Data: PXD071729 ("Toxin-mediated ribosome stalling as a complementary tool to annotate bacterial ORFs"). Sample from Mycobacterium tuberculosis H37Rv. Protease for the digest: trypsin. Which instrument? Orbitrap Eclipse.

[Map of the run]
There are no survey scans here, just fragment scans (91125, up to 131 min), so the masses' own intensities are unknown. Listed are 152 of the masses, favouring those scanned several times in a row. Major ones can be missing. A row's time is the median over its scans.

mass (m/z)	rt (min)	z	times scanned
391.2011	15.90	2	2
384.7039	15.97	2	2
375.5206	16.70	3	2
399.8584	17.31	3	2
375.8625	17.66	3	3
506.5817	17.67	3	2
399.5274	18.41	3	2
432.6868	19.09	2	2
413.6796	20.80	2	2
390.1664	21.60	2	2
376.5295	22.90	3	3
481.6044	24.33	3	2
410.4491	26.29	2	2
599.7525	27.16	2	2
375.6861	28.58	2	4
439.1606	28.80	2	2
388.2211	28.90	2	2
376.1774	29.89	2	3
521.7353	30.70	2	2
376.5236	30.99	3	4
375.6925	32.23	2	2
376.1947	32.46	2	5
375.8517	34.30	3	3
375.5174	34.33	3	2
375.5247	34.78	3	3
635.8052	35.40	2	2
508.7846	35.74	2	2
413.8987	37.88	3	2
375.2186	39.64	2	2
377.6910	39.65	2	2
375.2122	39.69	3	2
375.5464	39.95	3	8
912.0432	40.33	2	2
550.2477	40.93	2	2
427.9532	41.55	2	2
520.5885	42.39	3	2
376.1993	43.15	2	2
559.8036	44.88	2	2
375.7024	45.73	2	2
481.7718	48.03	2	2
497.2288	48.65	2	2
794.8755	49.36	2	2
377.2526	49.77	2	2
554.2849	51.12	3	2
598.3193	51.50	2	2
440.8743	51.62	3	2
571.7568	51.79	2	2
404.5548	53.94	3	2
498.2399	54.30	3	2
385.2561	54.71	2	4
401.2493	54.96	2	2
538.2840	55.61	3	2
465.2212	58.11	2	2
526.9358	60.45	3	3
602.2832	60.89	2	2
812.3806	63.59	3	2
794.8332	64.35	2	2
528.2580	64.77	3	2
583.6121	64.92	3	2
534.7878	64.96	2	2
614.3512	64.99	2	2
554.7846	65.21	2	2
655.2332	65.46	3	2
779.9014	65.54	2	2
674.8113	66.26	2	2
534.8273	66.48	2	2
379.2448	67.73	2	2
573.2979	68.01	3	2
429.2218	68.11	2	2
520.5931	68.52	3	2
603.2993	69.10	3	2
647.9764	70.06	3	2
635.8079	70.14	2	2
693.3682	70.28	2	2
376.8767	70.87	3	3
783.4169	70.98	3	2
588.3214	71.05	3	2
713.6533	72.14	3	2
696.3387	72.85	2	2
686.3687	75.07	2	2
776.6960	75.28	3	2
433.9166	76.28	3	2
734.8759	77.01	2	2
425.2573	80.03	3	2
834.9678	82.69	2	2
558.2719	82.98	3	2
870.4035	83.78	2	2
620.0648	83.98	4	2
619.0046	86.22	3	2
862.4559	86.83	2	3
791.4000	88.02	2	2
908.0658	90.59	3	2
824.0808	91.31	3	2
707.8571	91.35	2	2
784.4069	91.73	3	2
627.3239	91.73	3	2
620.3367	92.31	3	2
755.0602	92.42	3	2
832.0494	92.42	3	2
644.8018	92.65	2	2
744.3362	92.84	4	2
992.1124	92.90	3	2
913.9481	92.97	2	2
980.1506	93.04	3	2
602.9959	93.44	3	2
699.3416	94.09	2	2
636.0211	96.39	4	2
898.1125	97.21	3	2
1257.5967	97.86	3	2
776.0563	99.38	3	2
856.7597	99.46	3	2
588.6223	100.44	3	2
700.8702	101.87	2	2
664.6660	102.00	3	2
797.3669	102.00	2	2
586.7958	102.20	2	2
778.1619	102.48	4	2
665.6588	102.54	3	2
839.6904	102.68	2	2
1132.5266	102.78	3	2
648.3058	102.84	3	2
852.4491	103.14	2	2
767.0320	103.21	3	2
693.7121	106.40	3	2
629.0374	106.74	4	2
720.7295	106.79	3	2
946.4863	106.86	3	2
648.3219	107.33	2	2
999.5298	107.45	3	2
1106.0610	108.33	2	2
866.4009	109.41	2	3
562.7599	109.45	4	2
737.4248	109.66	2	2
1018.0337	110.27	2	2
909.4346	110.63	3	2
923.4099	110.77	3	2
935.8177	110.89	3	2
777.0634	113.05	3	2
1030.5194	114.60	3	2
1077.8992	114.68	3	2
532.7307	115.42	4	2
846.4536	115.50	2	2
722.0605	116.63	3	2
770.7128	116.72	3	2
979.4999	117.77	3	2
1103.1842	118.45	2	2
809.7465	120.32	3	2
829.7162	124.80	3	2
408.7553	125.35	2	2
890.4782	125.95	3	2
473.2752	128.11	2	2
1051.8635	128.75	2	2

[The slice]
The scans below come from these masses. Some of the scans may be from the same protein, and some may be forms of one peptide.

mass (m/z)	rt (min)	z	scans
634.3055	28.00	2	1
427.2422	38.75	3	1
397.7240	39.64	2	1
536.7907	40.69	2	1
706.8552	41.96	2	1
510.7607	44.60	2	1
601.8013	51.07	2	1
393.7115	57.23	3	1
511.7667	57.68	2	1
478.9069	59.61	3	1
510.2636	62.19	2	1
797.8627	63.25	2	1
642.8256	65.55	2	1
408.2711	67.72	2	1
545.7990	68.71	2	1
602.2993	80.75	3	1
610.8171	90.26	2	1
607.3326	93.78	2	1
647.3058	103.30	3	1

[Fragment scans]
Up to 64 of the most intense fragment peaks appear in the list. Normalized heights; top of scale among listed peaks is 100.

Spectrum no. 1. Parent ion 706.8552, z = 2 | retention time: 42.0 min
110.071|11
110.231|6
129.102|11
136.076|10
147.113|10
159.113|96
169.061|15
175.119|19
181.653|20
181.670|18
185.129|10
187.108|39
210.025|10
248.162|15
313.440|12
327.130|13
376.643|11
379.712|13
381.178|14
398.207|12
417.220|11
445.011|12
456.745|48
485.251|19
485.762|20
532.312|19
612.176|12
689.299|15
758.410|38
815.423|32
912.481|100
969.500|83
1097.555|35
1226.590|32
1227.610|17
Annotated peaks:
y1: 147.113
y2: 248.162
y5: 532.312
y7: 758.410
y7^2+: 379.712
y8: 815.423
y9: 912.481
y9^2+: 456.745
y10: 969.500
y10^2+: 485.251
y12: 1097.555
y13: 1226.590
b2: 187.108
y1-18: 129.102
a2: 159.113
internal PGPE: 381.178
Potential peptides:
1. SVEGAGPGPEGNITK (99%)
From: Probable acyl-CoA dehydrogenase FadE22 (fadE22, I6X654)

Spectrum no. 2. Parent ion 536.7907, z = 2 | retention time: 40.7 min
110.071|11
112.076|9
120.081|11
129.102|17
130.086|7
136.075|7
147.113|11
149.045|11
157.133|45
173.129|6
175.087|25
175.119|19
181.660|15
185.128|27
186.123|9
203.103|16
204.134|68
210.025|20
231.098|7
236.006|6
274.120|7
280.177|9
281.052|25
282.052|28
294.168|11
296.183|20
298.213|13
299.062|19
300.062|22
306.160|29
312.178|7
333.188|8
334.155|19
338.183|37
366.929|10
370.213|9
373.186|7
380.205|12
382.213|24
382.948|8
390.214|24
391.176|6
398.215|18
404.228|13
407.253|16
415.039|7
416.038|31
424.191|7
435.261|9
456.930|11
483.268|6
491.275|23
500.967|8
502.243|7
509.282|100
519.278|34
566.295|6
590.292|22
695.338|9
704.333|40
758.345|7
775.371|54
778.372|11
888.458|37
Annotated peaks:
y1: 175.119
y3: 333.188
y4: 404.228
y6: 590.292
y7: 704.333
y8: 775.371
y9: 888.458
b2: 185.128
b3: 298.213
y8-17: 758.345
a2: 157.133
Potential peptides:
1. ALLANGEAGTR (99%)
From: Probable 5-oxoprolinase OplA (5-oxo-L-prolinase) (Pyroglutamase) (5-OPASE) (oplA, P95223)

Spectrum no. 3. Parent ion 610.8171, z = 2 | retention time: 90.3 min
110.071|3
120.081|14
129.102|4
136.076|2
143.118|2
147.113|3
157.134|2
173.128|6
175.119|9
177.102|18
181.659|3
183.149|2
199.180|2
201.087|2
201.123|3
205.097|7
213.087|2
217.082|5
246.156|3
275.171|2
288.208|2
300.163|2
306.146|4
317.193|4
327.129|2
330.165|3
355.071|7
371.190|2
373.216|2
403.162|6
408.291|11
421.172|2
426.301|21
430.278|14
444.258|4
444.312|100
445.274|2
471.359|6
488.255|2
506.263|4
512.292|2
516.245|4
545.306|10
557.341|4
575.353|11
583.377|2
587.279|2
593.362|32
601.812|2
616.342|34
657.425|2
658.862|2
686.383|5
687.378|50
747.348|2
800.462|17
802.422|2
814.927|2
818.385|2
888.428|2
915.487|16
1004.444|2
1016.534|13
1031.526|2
Annotated peaks:
y1: 175.119
y2: 246.156
y3: 317.193
y4: 430.278
y5: 545.306
y6: 616.342
y7: 687.378
y8: 800.462
y9: 915.487
y10: 1016.534
b2: 205.097
b3: 306.146
b4: 421.172
y3-17: 300.163
b4-18: 403.162
b5-18: 516.245
b6-18: 587.279
a2: 177.102
precursor-18^2+: 601.812
internal TD: 217.082
internal TDL: 330.165
internal DLAA: 371.190
imm. F: 120.081
Potential peptides:
1. GFTDLAADIAAR (99%)
From: Probable 5-oxoprolinase OplA (5-oxo-L-prolinase) (Pyroglutamase) (5-OPASE) (oplA, P95223)

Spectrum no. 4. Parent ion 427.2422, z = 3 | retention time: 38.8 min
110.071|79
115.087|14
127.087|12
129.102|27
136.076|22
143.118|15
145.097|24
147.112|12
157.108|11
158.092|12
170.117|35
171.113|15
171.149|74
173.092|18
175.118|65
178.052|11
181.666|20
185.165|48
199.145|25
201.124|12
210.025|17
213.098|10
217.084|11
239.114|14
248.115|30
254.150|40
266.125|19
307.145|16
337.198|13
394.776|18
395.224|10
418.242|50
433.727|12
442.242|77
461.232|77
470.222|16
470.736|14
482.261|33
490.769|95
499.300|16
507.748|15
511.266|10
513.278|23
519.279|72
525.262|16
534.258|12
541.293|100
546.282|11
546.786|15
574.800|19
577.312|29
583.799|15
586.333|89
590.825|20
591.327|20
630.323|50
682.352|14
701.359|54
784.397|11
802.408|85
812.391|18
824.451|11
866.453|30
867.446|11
Annotated peaks:
y1: 175.118
y4: 418.242
y6: 630.323
y8^2+: 442.242
y9^2+: 490.769
y10^2+: 541.293
y11^2+: 590.825
b2: 199.145
y1-18: 157.108
y1-17: 158.092
y8-17: 866.453
y8-17^2+: 433.727
a2: 171.149
y11^2+ M+1: 591.327
Potential peptides:
1. VVTPPRPDAATR (99%)
From: Probable 5-oxoprolinase OplA (5-oxo-L-prolinase) (Pyroglutamase) (5-OPASE) (oplA, P95223)
Probable second peptide in the scan: IVGAHTDSPNLR [z=3] - y4 499.300, y5 586.333, y6 701.359, y7 802.408

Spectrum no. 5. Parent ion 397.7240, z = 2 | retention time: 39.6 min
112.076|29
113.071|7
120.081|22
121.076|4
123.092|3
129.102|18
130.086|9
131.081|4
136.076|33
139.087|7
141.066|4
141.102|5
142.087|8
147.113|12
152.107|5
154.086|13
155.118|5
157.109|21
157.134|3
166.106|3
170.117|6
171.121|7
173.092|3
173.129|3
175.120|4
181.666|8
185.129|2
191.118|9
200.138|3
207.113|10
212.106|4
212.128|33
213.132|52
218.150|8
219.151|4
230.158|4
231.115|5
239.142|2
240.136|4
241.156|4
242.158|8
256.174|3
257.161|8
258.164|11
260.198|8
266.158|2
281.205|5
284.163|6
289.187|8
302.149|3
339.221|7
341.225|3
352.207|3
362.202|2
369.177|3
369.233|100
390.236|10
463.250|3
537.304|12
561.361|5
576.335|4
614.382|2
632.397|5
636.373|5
Annotated peaks:
y1: 147.113
y3: 362.202
y4: 463.250
y5: 576.335
y1-18: 129.102
y1-17: 130.086
y2-18: 257.161
a2: 191.118
imm. F: 120.081
Potential peptides:
1. AFLTSQK (70%)
2. something unlisted (30%)
From: Probable acyl-CoA dehydrogenase FadE22 (fadE22, I6X654), if the peptide is right

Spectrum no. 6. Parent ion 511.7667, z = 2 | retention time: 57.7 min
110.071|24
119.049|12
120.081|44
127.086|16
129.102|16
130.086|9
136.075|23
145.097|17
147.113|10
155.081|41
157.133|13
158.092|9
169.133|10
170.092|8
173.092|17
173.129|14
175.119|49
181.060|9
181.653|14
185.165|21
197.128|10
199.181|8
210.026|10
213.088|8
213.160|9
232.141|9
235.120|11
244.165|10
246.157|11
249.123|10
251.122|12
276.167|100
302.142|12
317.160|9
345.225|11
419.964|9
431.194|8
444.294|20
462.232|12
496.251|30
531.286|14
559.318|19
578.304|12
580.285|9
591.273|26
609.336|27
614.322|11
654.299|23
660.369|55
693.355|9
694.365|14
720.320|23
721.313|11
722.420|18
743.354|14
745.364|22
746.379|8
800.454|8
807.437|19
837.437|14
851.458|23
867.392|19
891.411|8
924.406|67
Annotated peaks:
y1: 175.119
y2: 246.157
y3: 345.225
y4: 444.294
y5: 559.318
y6: 660.369
y7: 807.437
y1-17: 158.092
imm. F: 120.081
Potential peptides:
1. GGTFTDVVAR (99%)
From: Probable 5-oxoprolinase OplA (5-oxo-L-prolinase) (Pyroglutamase) (5-OPASE) (oplA, P95223)

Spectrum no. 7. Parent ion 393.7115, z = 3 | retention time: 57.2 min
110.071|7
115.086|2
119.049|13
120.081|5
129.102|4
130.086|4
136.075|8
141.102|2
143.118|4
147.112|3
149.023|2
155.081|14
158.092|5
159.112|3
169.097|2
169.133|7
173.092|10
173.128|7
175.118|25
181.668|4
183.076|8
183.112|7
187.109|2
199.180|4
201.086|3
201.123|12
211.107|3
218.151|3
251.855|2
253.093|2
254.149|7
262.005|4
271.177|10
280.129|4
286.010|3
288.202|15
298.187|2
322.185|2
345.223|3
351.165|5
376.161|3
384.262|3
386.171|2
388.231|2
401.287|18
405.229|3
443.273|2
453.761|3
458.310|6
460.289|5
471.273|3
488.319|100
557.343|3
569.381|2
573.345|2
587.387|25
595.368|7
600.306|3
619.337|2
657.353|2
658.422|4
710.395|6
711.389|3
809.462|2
Annotated peaks: -
Potential peptides: unidentified

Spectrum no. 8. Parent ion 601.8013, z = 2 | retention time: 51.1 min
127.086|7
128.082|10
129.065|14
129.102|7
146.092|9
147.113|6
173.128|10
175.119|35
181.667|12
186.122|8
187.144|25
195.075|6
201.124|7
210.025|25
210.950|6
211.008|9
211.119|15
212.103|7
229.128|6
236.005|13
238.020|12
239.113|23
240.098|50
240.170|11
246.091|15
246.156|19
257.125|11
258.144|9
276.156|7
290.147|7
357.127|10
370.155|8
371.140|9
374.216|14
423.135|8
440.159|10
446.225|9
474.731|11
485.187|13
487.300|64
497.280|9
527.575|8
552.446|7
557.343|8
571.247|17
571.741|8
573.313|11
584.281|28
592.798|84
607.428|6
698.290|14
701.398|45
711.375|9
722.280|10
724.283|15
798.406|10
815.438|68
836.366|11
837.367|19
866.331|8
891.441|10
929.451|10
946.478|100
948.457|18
Annotated peaks:
y1: 175.119
y2: 246.156
y3: 374.216
y4: 487.300
y6: 701.398
y7: 815.438
y8: 946.478
b2: 257.125
y7-17: 798.406
y8-17: 929.451
b2-18: 239.113
b2-17: 240.098
b3-18: 370.155
b3-17: 371.140
b4-17: 485.187
b6-18: 698.290
a2: 229.128
precursor-18^2+: 592.798
internal MN: 246.091
Potential peptides:
1. QQMNVDLQAR (99%)
From: Uncharacterized protein Rv2297 (Rv2297, P9WLD9)

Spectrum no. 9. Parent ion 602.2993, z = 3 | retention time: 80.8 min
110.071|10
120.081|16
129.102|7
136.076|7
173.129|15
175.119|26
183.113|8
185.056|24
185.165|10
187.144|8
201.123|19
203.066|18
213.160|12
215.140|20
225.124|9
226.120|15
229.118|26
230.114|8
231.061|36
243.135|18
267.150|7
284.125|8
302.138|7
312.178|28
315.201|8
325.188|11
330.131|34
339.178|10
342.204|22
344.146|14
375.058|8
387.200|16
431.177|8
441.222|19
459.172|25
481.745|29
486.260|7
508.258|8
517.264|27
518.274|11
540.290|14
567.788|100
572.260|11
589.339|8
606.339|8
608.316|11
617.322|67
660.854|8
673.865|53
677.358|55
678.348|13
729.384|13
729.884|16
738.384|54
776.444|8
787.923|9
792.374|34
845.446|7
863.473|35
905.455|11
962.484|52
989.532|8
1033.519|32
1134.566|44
Annotated peaks:
y1: 175.119
y2: 312.178
y3: 441.222
y4: 540.290
y5^2+: 339.178
y6: 792.374
y7: 905.455
y8: 962.484
y8^2+: 481.745
y9: 1033.519
y9^2+: 517.264
y10: 1134.566
y10^2+: 567.788
y11^2+: 617.322
y12^2+: 673.865
y13^2+: 738.384
y14^2+: 787.923
b2: 231.061
b3: 330.131
b4: 459.172
b5: 572.260
y9-18^2+: 508.258
y11-18^2+: 608.316
y13-18^2+: 729.384
a2: 203.066
a3: 302.138
a4: 431.177
internal VT-28: 173.129
internal VT-18: 183.113
internal LV-28: 185.165
internal VT: 201.123
internal LV: 213.160
internal EL-28: 215.140
internal EL-18: 225.124
internal VE: 229.118
internal TAG: 230.114
internal EL: 243.135
internal VEL: 342.204
internal DVE: 344.146
imm. H: 110.071
y13-18^2+ M+1: 729.884
Potential peptides:
1. DDVELVTAGIDHVEHR (99%)
From: Uncharacterized monooxygenase Rv0892 (Rv0892, P9WNG1)

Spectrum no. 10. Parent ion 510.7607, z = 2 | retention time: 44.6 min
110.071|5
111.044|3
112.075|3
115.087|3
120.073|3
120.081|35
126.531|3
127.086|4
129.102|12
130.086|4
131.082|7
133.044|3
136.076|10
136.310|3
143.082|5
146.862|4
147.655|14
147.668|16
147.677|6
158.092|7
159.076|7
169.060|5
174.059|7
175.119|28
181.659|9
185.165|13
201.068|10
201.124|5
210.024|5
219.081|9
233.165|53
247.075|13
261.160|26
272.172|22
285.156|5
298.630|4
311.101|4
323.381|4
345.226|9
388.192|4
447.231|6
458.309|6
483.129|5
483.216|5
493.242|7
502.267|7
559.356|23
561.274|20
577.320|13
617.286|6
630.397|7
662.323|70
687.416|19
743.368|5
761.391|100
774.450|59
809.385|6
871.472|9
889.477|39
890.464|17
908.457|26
Annotated peaks:
y1: 175.119
y3: 345.226
y4: 458.309
y5: 559.356
y6: 630.397
y7: 687.416
y8: 774.450
y9: 889.477
b2: 247.075
y1-17: 158.092
y9-18: 871.472
a2: 219.081
Potential peptides:
1. MDSGATIAVR (99%)
From: Probable 5-oxoprolinase OplA (5-oxo-L-prolinase) (Pyroglutamase) (5-OPASE) (oplA, P95223)

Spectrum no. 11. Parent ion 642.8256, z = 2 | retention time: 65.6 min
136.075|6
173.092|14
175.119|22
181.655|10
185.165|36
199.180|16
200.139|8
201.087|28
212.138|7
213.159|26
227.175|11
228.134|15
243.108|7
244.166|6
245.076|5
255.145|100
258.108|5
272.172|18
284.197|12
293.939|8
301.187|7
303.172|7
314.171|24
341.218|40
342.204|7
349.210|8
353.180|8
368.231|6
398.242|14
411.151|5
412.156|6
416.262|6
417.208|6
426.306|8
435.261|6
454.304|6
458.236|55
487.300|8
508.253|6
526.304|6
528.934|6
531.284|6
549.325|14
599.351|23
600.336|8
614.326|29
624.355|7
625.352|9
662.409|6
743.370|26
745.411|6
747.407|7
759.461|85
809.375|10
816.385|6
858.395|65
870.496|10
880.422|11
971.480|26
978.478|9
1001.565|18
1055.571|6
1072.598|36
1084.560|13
Annotated peaks:
y1: 175.119
y4: 458.236
y6: 614.326
y7: 743.370
y8: 858.395
y9: 971.480
y10: 1084.560
b2: 201.087
b3: 314.171
a2: 173.092
internal LLD: 342.204
Potential peptides:
1. AELLDEGVPGER (99%)
From: Probable 5-oxoprolinase OplA (5-oxo-L-prolinase) (Pyroglutamase) (5-OPASE) (oplA, P95223)
Probable second peptide in the scan: VLANQPISLTTK [z=2] - b2 213.159, b3 284.197, y3 349.210, b4 398.242, y5 549.325, y6 662.409, y7 759.461, y9 1001.565, y10 1072.598

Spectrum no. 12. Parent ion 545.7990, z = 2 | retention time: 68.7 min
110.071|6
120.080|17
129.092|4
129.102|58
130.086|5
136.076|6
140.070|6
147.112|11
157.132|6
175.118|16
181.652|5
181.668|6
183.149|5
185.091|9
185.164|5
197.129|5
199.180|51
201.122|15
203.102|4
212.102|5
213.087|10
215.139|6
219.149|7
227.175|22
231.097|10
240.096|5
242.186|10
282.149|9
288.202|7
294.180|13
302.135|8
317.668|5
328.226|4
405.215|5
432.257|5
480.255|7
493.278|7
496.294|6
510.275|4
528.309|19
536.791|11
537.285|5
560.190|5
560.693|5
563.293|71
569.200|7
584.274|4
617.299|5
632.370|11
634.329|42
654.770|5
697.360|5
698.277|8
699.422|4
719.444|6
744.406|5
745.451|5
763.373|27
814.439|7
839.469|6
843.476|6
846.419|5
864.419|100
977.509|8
Annotated peaks:
y1: 175.118
y5: 563.293
y5^2+: 282.149
y6: 634.329
y6^2+: 317.668
y7: 763.373
y8: 864.419
y9: 977.509
b2: 227.175
b3: 328.226
b5: 528.309
y6-17: 617.299
y8-18: 846.419
y9-18^2+: 480.255
a2: 199.180
precursor-18^2+: 536.791
precursor-17^2+: 537.285
internal LT-18: 197.129
internal TE-28: 203.102
internal TE-18: 213.087
internal LT: 215.139
internal TE: 231.097
internal TEA: 302.135
imm. F: 120.080
Potential peptides:
1. LLTEAPFGSR (99%)
From: Probable 5-oxoprolinase OplA (5-oxo-L-prolinase) (Pyroglutamase) (5-OPASE) (oplA, P95223)

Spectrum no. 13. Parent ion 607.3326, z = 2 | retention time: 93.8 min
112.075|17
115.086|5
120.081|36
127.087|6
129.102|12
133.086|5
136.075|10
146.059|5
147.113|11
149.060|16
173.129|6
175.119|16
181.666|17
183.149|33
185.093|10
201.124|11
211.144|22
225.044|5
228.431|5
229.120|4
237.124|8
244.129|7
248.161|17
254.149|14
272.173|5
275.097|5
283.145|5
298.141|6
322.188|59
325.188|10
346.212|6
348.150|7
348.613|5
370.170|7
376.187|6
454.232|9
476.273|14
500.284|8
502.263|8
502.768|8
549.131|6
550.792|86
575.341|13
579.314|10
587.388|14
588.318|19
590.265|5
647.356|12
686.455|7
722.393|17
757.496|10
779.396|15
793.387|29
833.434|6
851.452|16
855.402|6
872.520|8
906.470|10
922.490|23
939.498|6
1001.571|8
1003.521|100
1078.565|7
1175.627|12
Annotated peaks:
y1: 175.119
y2: 322.188
y7: 793.387
y8: 906.470
y9: 1003.521
y9^2+: 502.263
y10^2+: 550.792
b2: 211.144
a2: 183.149
internal LD-28: 201.124
internal LD: 229.120
imm. F: 120.081
y9^2+ M+1: 502.768
Potential peptides:
1. IPPIAGLDDFR (99%)
From: Uncharacterized monooxygenase Rv0892 (Rv0892, P9WNG1)

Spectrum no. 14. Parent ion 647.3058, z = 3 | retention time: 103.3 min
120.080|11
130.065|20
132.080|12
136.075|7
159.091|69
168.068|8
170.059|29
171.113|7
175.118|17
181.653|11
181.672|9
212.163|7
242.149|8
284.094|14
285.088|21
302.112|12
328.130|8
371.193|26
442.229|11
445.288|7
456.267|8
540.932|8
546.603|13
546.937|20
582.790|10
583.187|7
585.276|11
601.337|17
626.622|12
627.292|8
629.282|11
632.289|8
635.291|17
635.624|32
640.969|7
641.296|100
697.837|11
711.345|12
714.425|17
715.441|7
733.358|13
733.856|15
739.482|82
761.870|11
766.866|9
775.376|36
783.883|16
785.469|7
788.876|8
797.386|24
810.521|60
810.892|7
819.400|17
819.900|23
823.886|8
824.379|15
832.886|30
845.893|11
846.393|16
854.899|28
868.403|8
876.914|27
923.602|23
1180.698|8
Annotated peaks: -
Potential peptides: no reliable match

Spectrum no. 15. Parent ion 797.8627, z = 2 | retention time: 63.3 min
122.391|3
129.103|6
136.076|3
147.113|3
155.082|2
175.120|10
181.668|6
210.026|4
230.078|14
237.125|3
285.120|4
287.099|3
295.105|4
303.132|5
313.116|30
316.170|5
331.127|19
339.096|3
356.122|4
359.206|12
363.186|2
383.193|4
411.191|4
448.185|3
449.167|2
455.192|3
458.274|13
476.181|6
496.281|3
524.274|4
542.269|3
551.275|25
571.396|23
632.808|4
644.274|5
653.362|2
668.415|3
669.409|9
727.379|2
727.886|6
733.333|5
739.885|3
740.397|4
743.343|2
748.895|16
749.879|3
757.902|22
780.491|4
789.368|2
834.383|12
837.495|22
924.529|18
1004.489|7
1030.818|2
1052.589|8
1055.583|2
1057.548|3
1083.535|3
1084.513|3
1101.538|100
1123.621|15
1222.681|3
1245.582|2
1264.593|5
Annotated peaks:
y1: 175.120
y3: 359.206
y4: 458.274
y6: 733.333
y7: 834.383
y9: 1004.489
y10: 1101.538
y10^2+: 551.275
y11^2+: 632.808
b2: 230.078
b3: 331.127
y10-18: 1083.535
y10-17: 1084.513
y10-18^2+: 542.269
b3-18: 313.116
b4-18: 476.181
b7-18: 743.343
a3: 303.132
internal PG: 155.082
internal PGLTC(cam)D: 644.274
imm. Y: 136.076
Potential peptides:
1. DNTYPGLTC(cam)DVPSR (99%)
From: Uncharacterized monooxygenase Rv0892 (Rv0892, P9WNG1)
Probable second peptide in the scan: DNGSVAQSPAPGGLGIR [z=2] - b3 287.099, y7 669.409, y9 837.495, y10 924.529, y11 1052.589, y12 1123.621

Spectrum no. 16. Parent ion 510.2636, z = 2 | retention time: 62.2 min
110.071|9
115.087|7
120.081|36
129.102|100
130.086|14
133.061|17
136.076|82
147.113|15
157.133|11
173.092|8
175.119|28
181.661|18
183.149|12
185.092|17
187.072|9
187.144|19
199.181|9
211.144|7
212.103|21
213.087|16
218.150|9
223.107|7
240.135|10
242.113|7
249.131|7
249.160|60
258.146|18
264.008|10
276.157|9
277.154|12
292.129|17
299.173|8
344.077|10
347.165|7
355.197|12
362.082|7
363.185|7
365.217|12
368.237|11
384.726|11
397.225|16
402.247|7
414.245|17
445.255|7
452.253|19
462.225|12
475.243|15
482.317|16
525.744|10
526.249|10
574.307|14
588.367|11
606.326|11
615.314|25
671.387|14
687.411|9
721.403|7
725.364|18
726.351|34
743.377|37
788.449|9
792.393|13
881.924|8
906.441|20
Annotated peaks:
y1: 147.113
y2: 218.150
y3: 365.217
y4: 452.253
y5: 615.314
y6: 743.377
y7: 906.441
b2: 277.154
y1-18: 129.102
y1-17: 130.086
y6-18: 725.364
y6-17: 726.351
y6-18^2+: 363.185
a2: 249.160
imm. F: 120.081
imm. Y: 136.076
Potential peptides:
1. LYQYSFAK (99%)
From: Uncharacterized monooxygenase Rv0892 (Rv0892, P9WNG1)

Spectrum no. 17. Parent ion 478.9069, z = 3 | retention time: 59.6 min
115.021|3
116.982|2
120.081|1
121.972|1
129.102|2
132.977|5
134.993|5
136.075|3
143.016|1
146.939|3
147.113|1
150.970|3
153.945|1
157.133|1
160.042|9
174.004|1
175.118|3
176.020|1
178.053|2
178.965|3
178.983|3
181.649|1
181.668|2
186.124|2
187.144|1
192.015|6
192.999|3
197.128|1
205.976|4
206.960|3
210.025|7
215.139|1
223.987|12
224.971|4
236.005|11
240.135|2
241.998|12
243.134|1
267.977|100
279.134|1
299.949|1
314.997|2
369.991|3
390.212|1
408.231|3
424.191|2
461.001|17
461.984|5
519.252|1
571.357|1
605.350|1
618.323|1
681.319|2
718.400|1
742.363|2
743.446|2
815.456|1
Annotated peaks:
y1: 175.118
y4: 390.212
y5: 519.252
y6: 618.323
b2: 243.134
a2: 215.139
Potential peptides:
1. IEKEWMVEASGR (90%)
From: Uncharacterized protein Rv2297 (Rv2297, P9WLD9)

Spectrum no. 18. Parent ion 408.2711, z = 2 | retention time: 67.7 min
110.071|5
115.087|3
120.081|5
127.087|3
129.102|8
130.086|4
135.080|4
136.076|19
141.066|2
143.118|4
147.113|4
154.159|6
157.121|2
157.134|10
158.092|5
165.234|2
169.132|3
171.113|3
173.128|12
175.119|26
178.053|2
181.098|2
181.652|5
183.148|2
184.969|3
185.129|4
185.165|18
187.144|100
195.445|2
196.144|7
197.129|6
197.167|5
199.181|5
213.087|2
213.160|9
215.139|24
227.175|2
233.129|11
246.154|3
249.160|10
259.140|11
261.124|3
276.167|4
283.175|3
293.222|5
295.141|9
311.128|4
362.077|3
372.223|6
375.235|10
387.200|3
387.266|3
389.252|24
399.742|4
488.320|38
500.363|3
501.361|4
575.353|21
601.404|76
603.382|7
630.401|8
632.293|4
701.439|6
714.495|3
Annotated peaks:
y1: 175.119
y2: 276.167
y3: 389.252
y4: 488.320
y5: 601.404
y6: 714.495
b2: 215.139
y1-17: 158.092
y2-17: 259.140
y3-17: 372.223
b2-18: 197.129
a2: 187.144
internal LV-28: 185.165
internal LL-28: 199.181
internal LV: 213.160
internal LL: 227.175
Potential peptides:
1. TLLVITR (99%)
From: Probable 5-oxoprolinase OplA (5-oxo-L-prolinase) (Pyroglutamase) (5-OPASE) (oplA, P95223)

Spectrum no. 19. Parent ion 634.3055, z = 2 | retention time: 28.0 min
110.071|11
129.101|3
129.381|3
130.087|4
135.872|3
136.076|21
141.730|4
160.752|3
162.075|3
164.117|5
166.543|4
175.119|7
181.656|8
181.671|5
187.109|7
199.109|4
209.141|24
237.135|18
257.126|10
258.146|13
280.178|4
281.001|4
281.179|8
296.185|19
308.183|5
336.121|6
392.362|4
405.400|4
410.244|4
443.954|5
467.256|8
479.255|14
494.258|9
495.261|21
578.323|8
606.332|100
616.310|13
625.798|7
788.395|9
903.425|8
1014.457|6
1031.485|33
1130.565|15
Annotated peaks:
y1: 175.119
y7: 788.395
y8: 903.425
y9: 1031.485
y10: 1130.565
b2: 237.135
y9-17: 1014.457
a2: 209.141
precursor-17^2+: 625.798
imm. H: 110.071
Potential peptides:
1. HVQDNAEEAVR (99%)
From: Probable 5-oxoprolinase OplA (5-oxo-L-prolinase) (Pyroglutamase) (5-OPASE) (oplA, P95223)

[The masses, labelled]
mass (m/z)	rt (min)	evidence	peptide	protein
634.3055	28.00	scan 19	HVQDNAEEAVR	oplA
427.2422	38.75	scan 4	VVTPPRPDAATR	oplA
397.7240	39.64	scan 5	AFLTSQK (uncertain)	fadE22, if the peptide is right
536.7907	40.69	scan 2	ALLANGEAGTR	oplA
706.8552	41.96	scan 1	SVEGAGPGPEGNITK	fadE22
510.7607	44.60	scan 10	MDSGATIAVR	oplA
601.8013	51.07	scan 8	QQMNVDLQAR	Rv2297
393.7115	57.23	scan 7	unknown	-
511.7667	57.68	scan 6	GGTFTDVVAR	oplA
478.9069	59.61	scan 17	IEKEWMVEASGR	Rv2297
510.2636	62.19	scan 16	LYQYSFAK	Rv0892
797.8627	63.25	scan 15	DNTYPGLTC(cam)DVPSR	Rv0892
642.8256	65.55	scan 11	AELLDEGVPGER	oplA
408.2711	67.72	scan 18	TLLVITR	oplA
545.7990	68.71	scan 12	LLTEAPFGSR	oplA
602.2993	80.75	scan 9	DDVELVTAGIDHVEHR	Rv0892
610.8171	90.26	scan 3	GFTDLAADIAAR	oplA
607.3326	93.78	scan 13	IPPIAGLDDFR	Rv0892
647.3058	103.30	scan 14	unknown	-

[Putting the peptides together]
- Scans 2, 3, 4, 6, 10, 11, 12, 18 and 19: 9 peptides of Probable 5-oxoprolinase OplA (5-oxo-L-prolinase) (Pyroglutamase) (5-OPASE) (oplA, P95223). These scans cover residues 13-22, 51-61, 84-90, 392-403, 520-531, 673-684, 860-869, 910-920 and 935-944 of its 1209 residues.
- Scans 8 and 17: 2 peptides of Uncharacterized protein Rv2297 (Rv2297, P9WLD9). These scans cover residues 45-54 and 133-144 of its 150 residues.
- Scans 9, 13, 15 and 16: 4 peptides of Uncharacterized monooxygenase Rv0892 (Rv0892, P9WNG1). These scans cover residues 47-68, 142-152 and 300-315 of its 495 residues.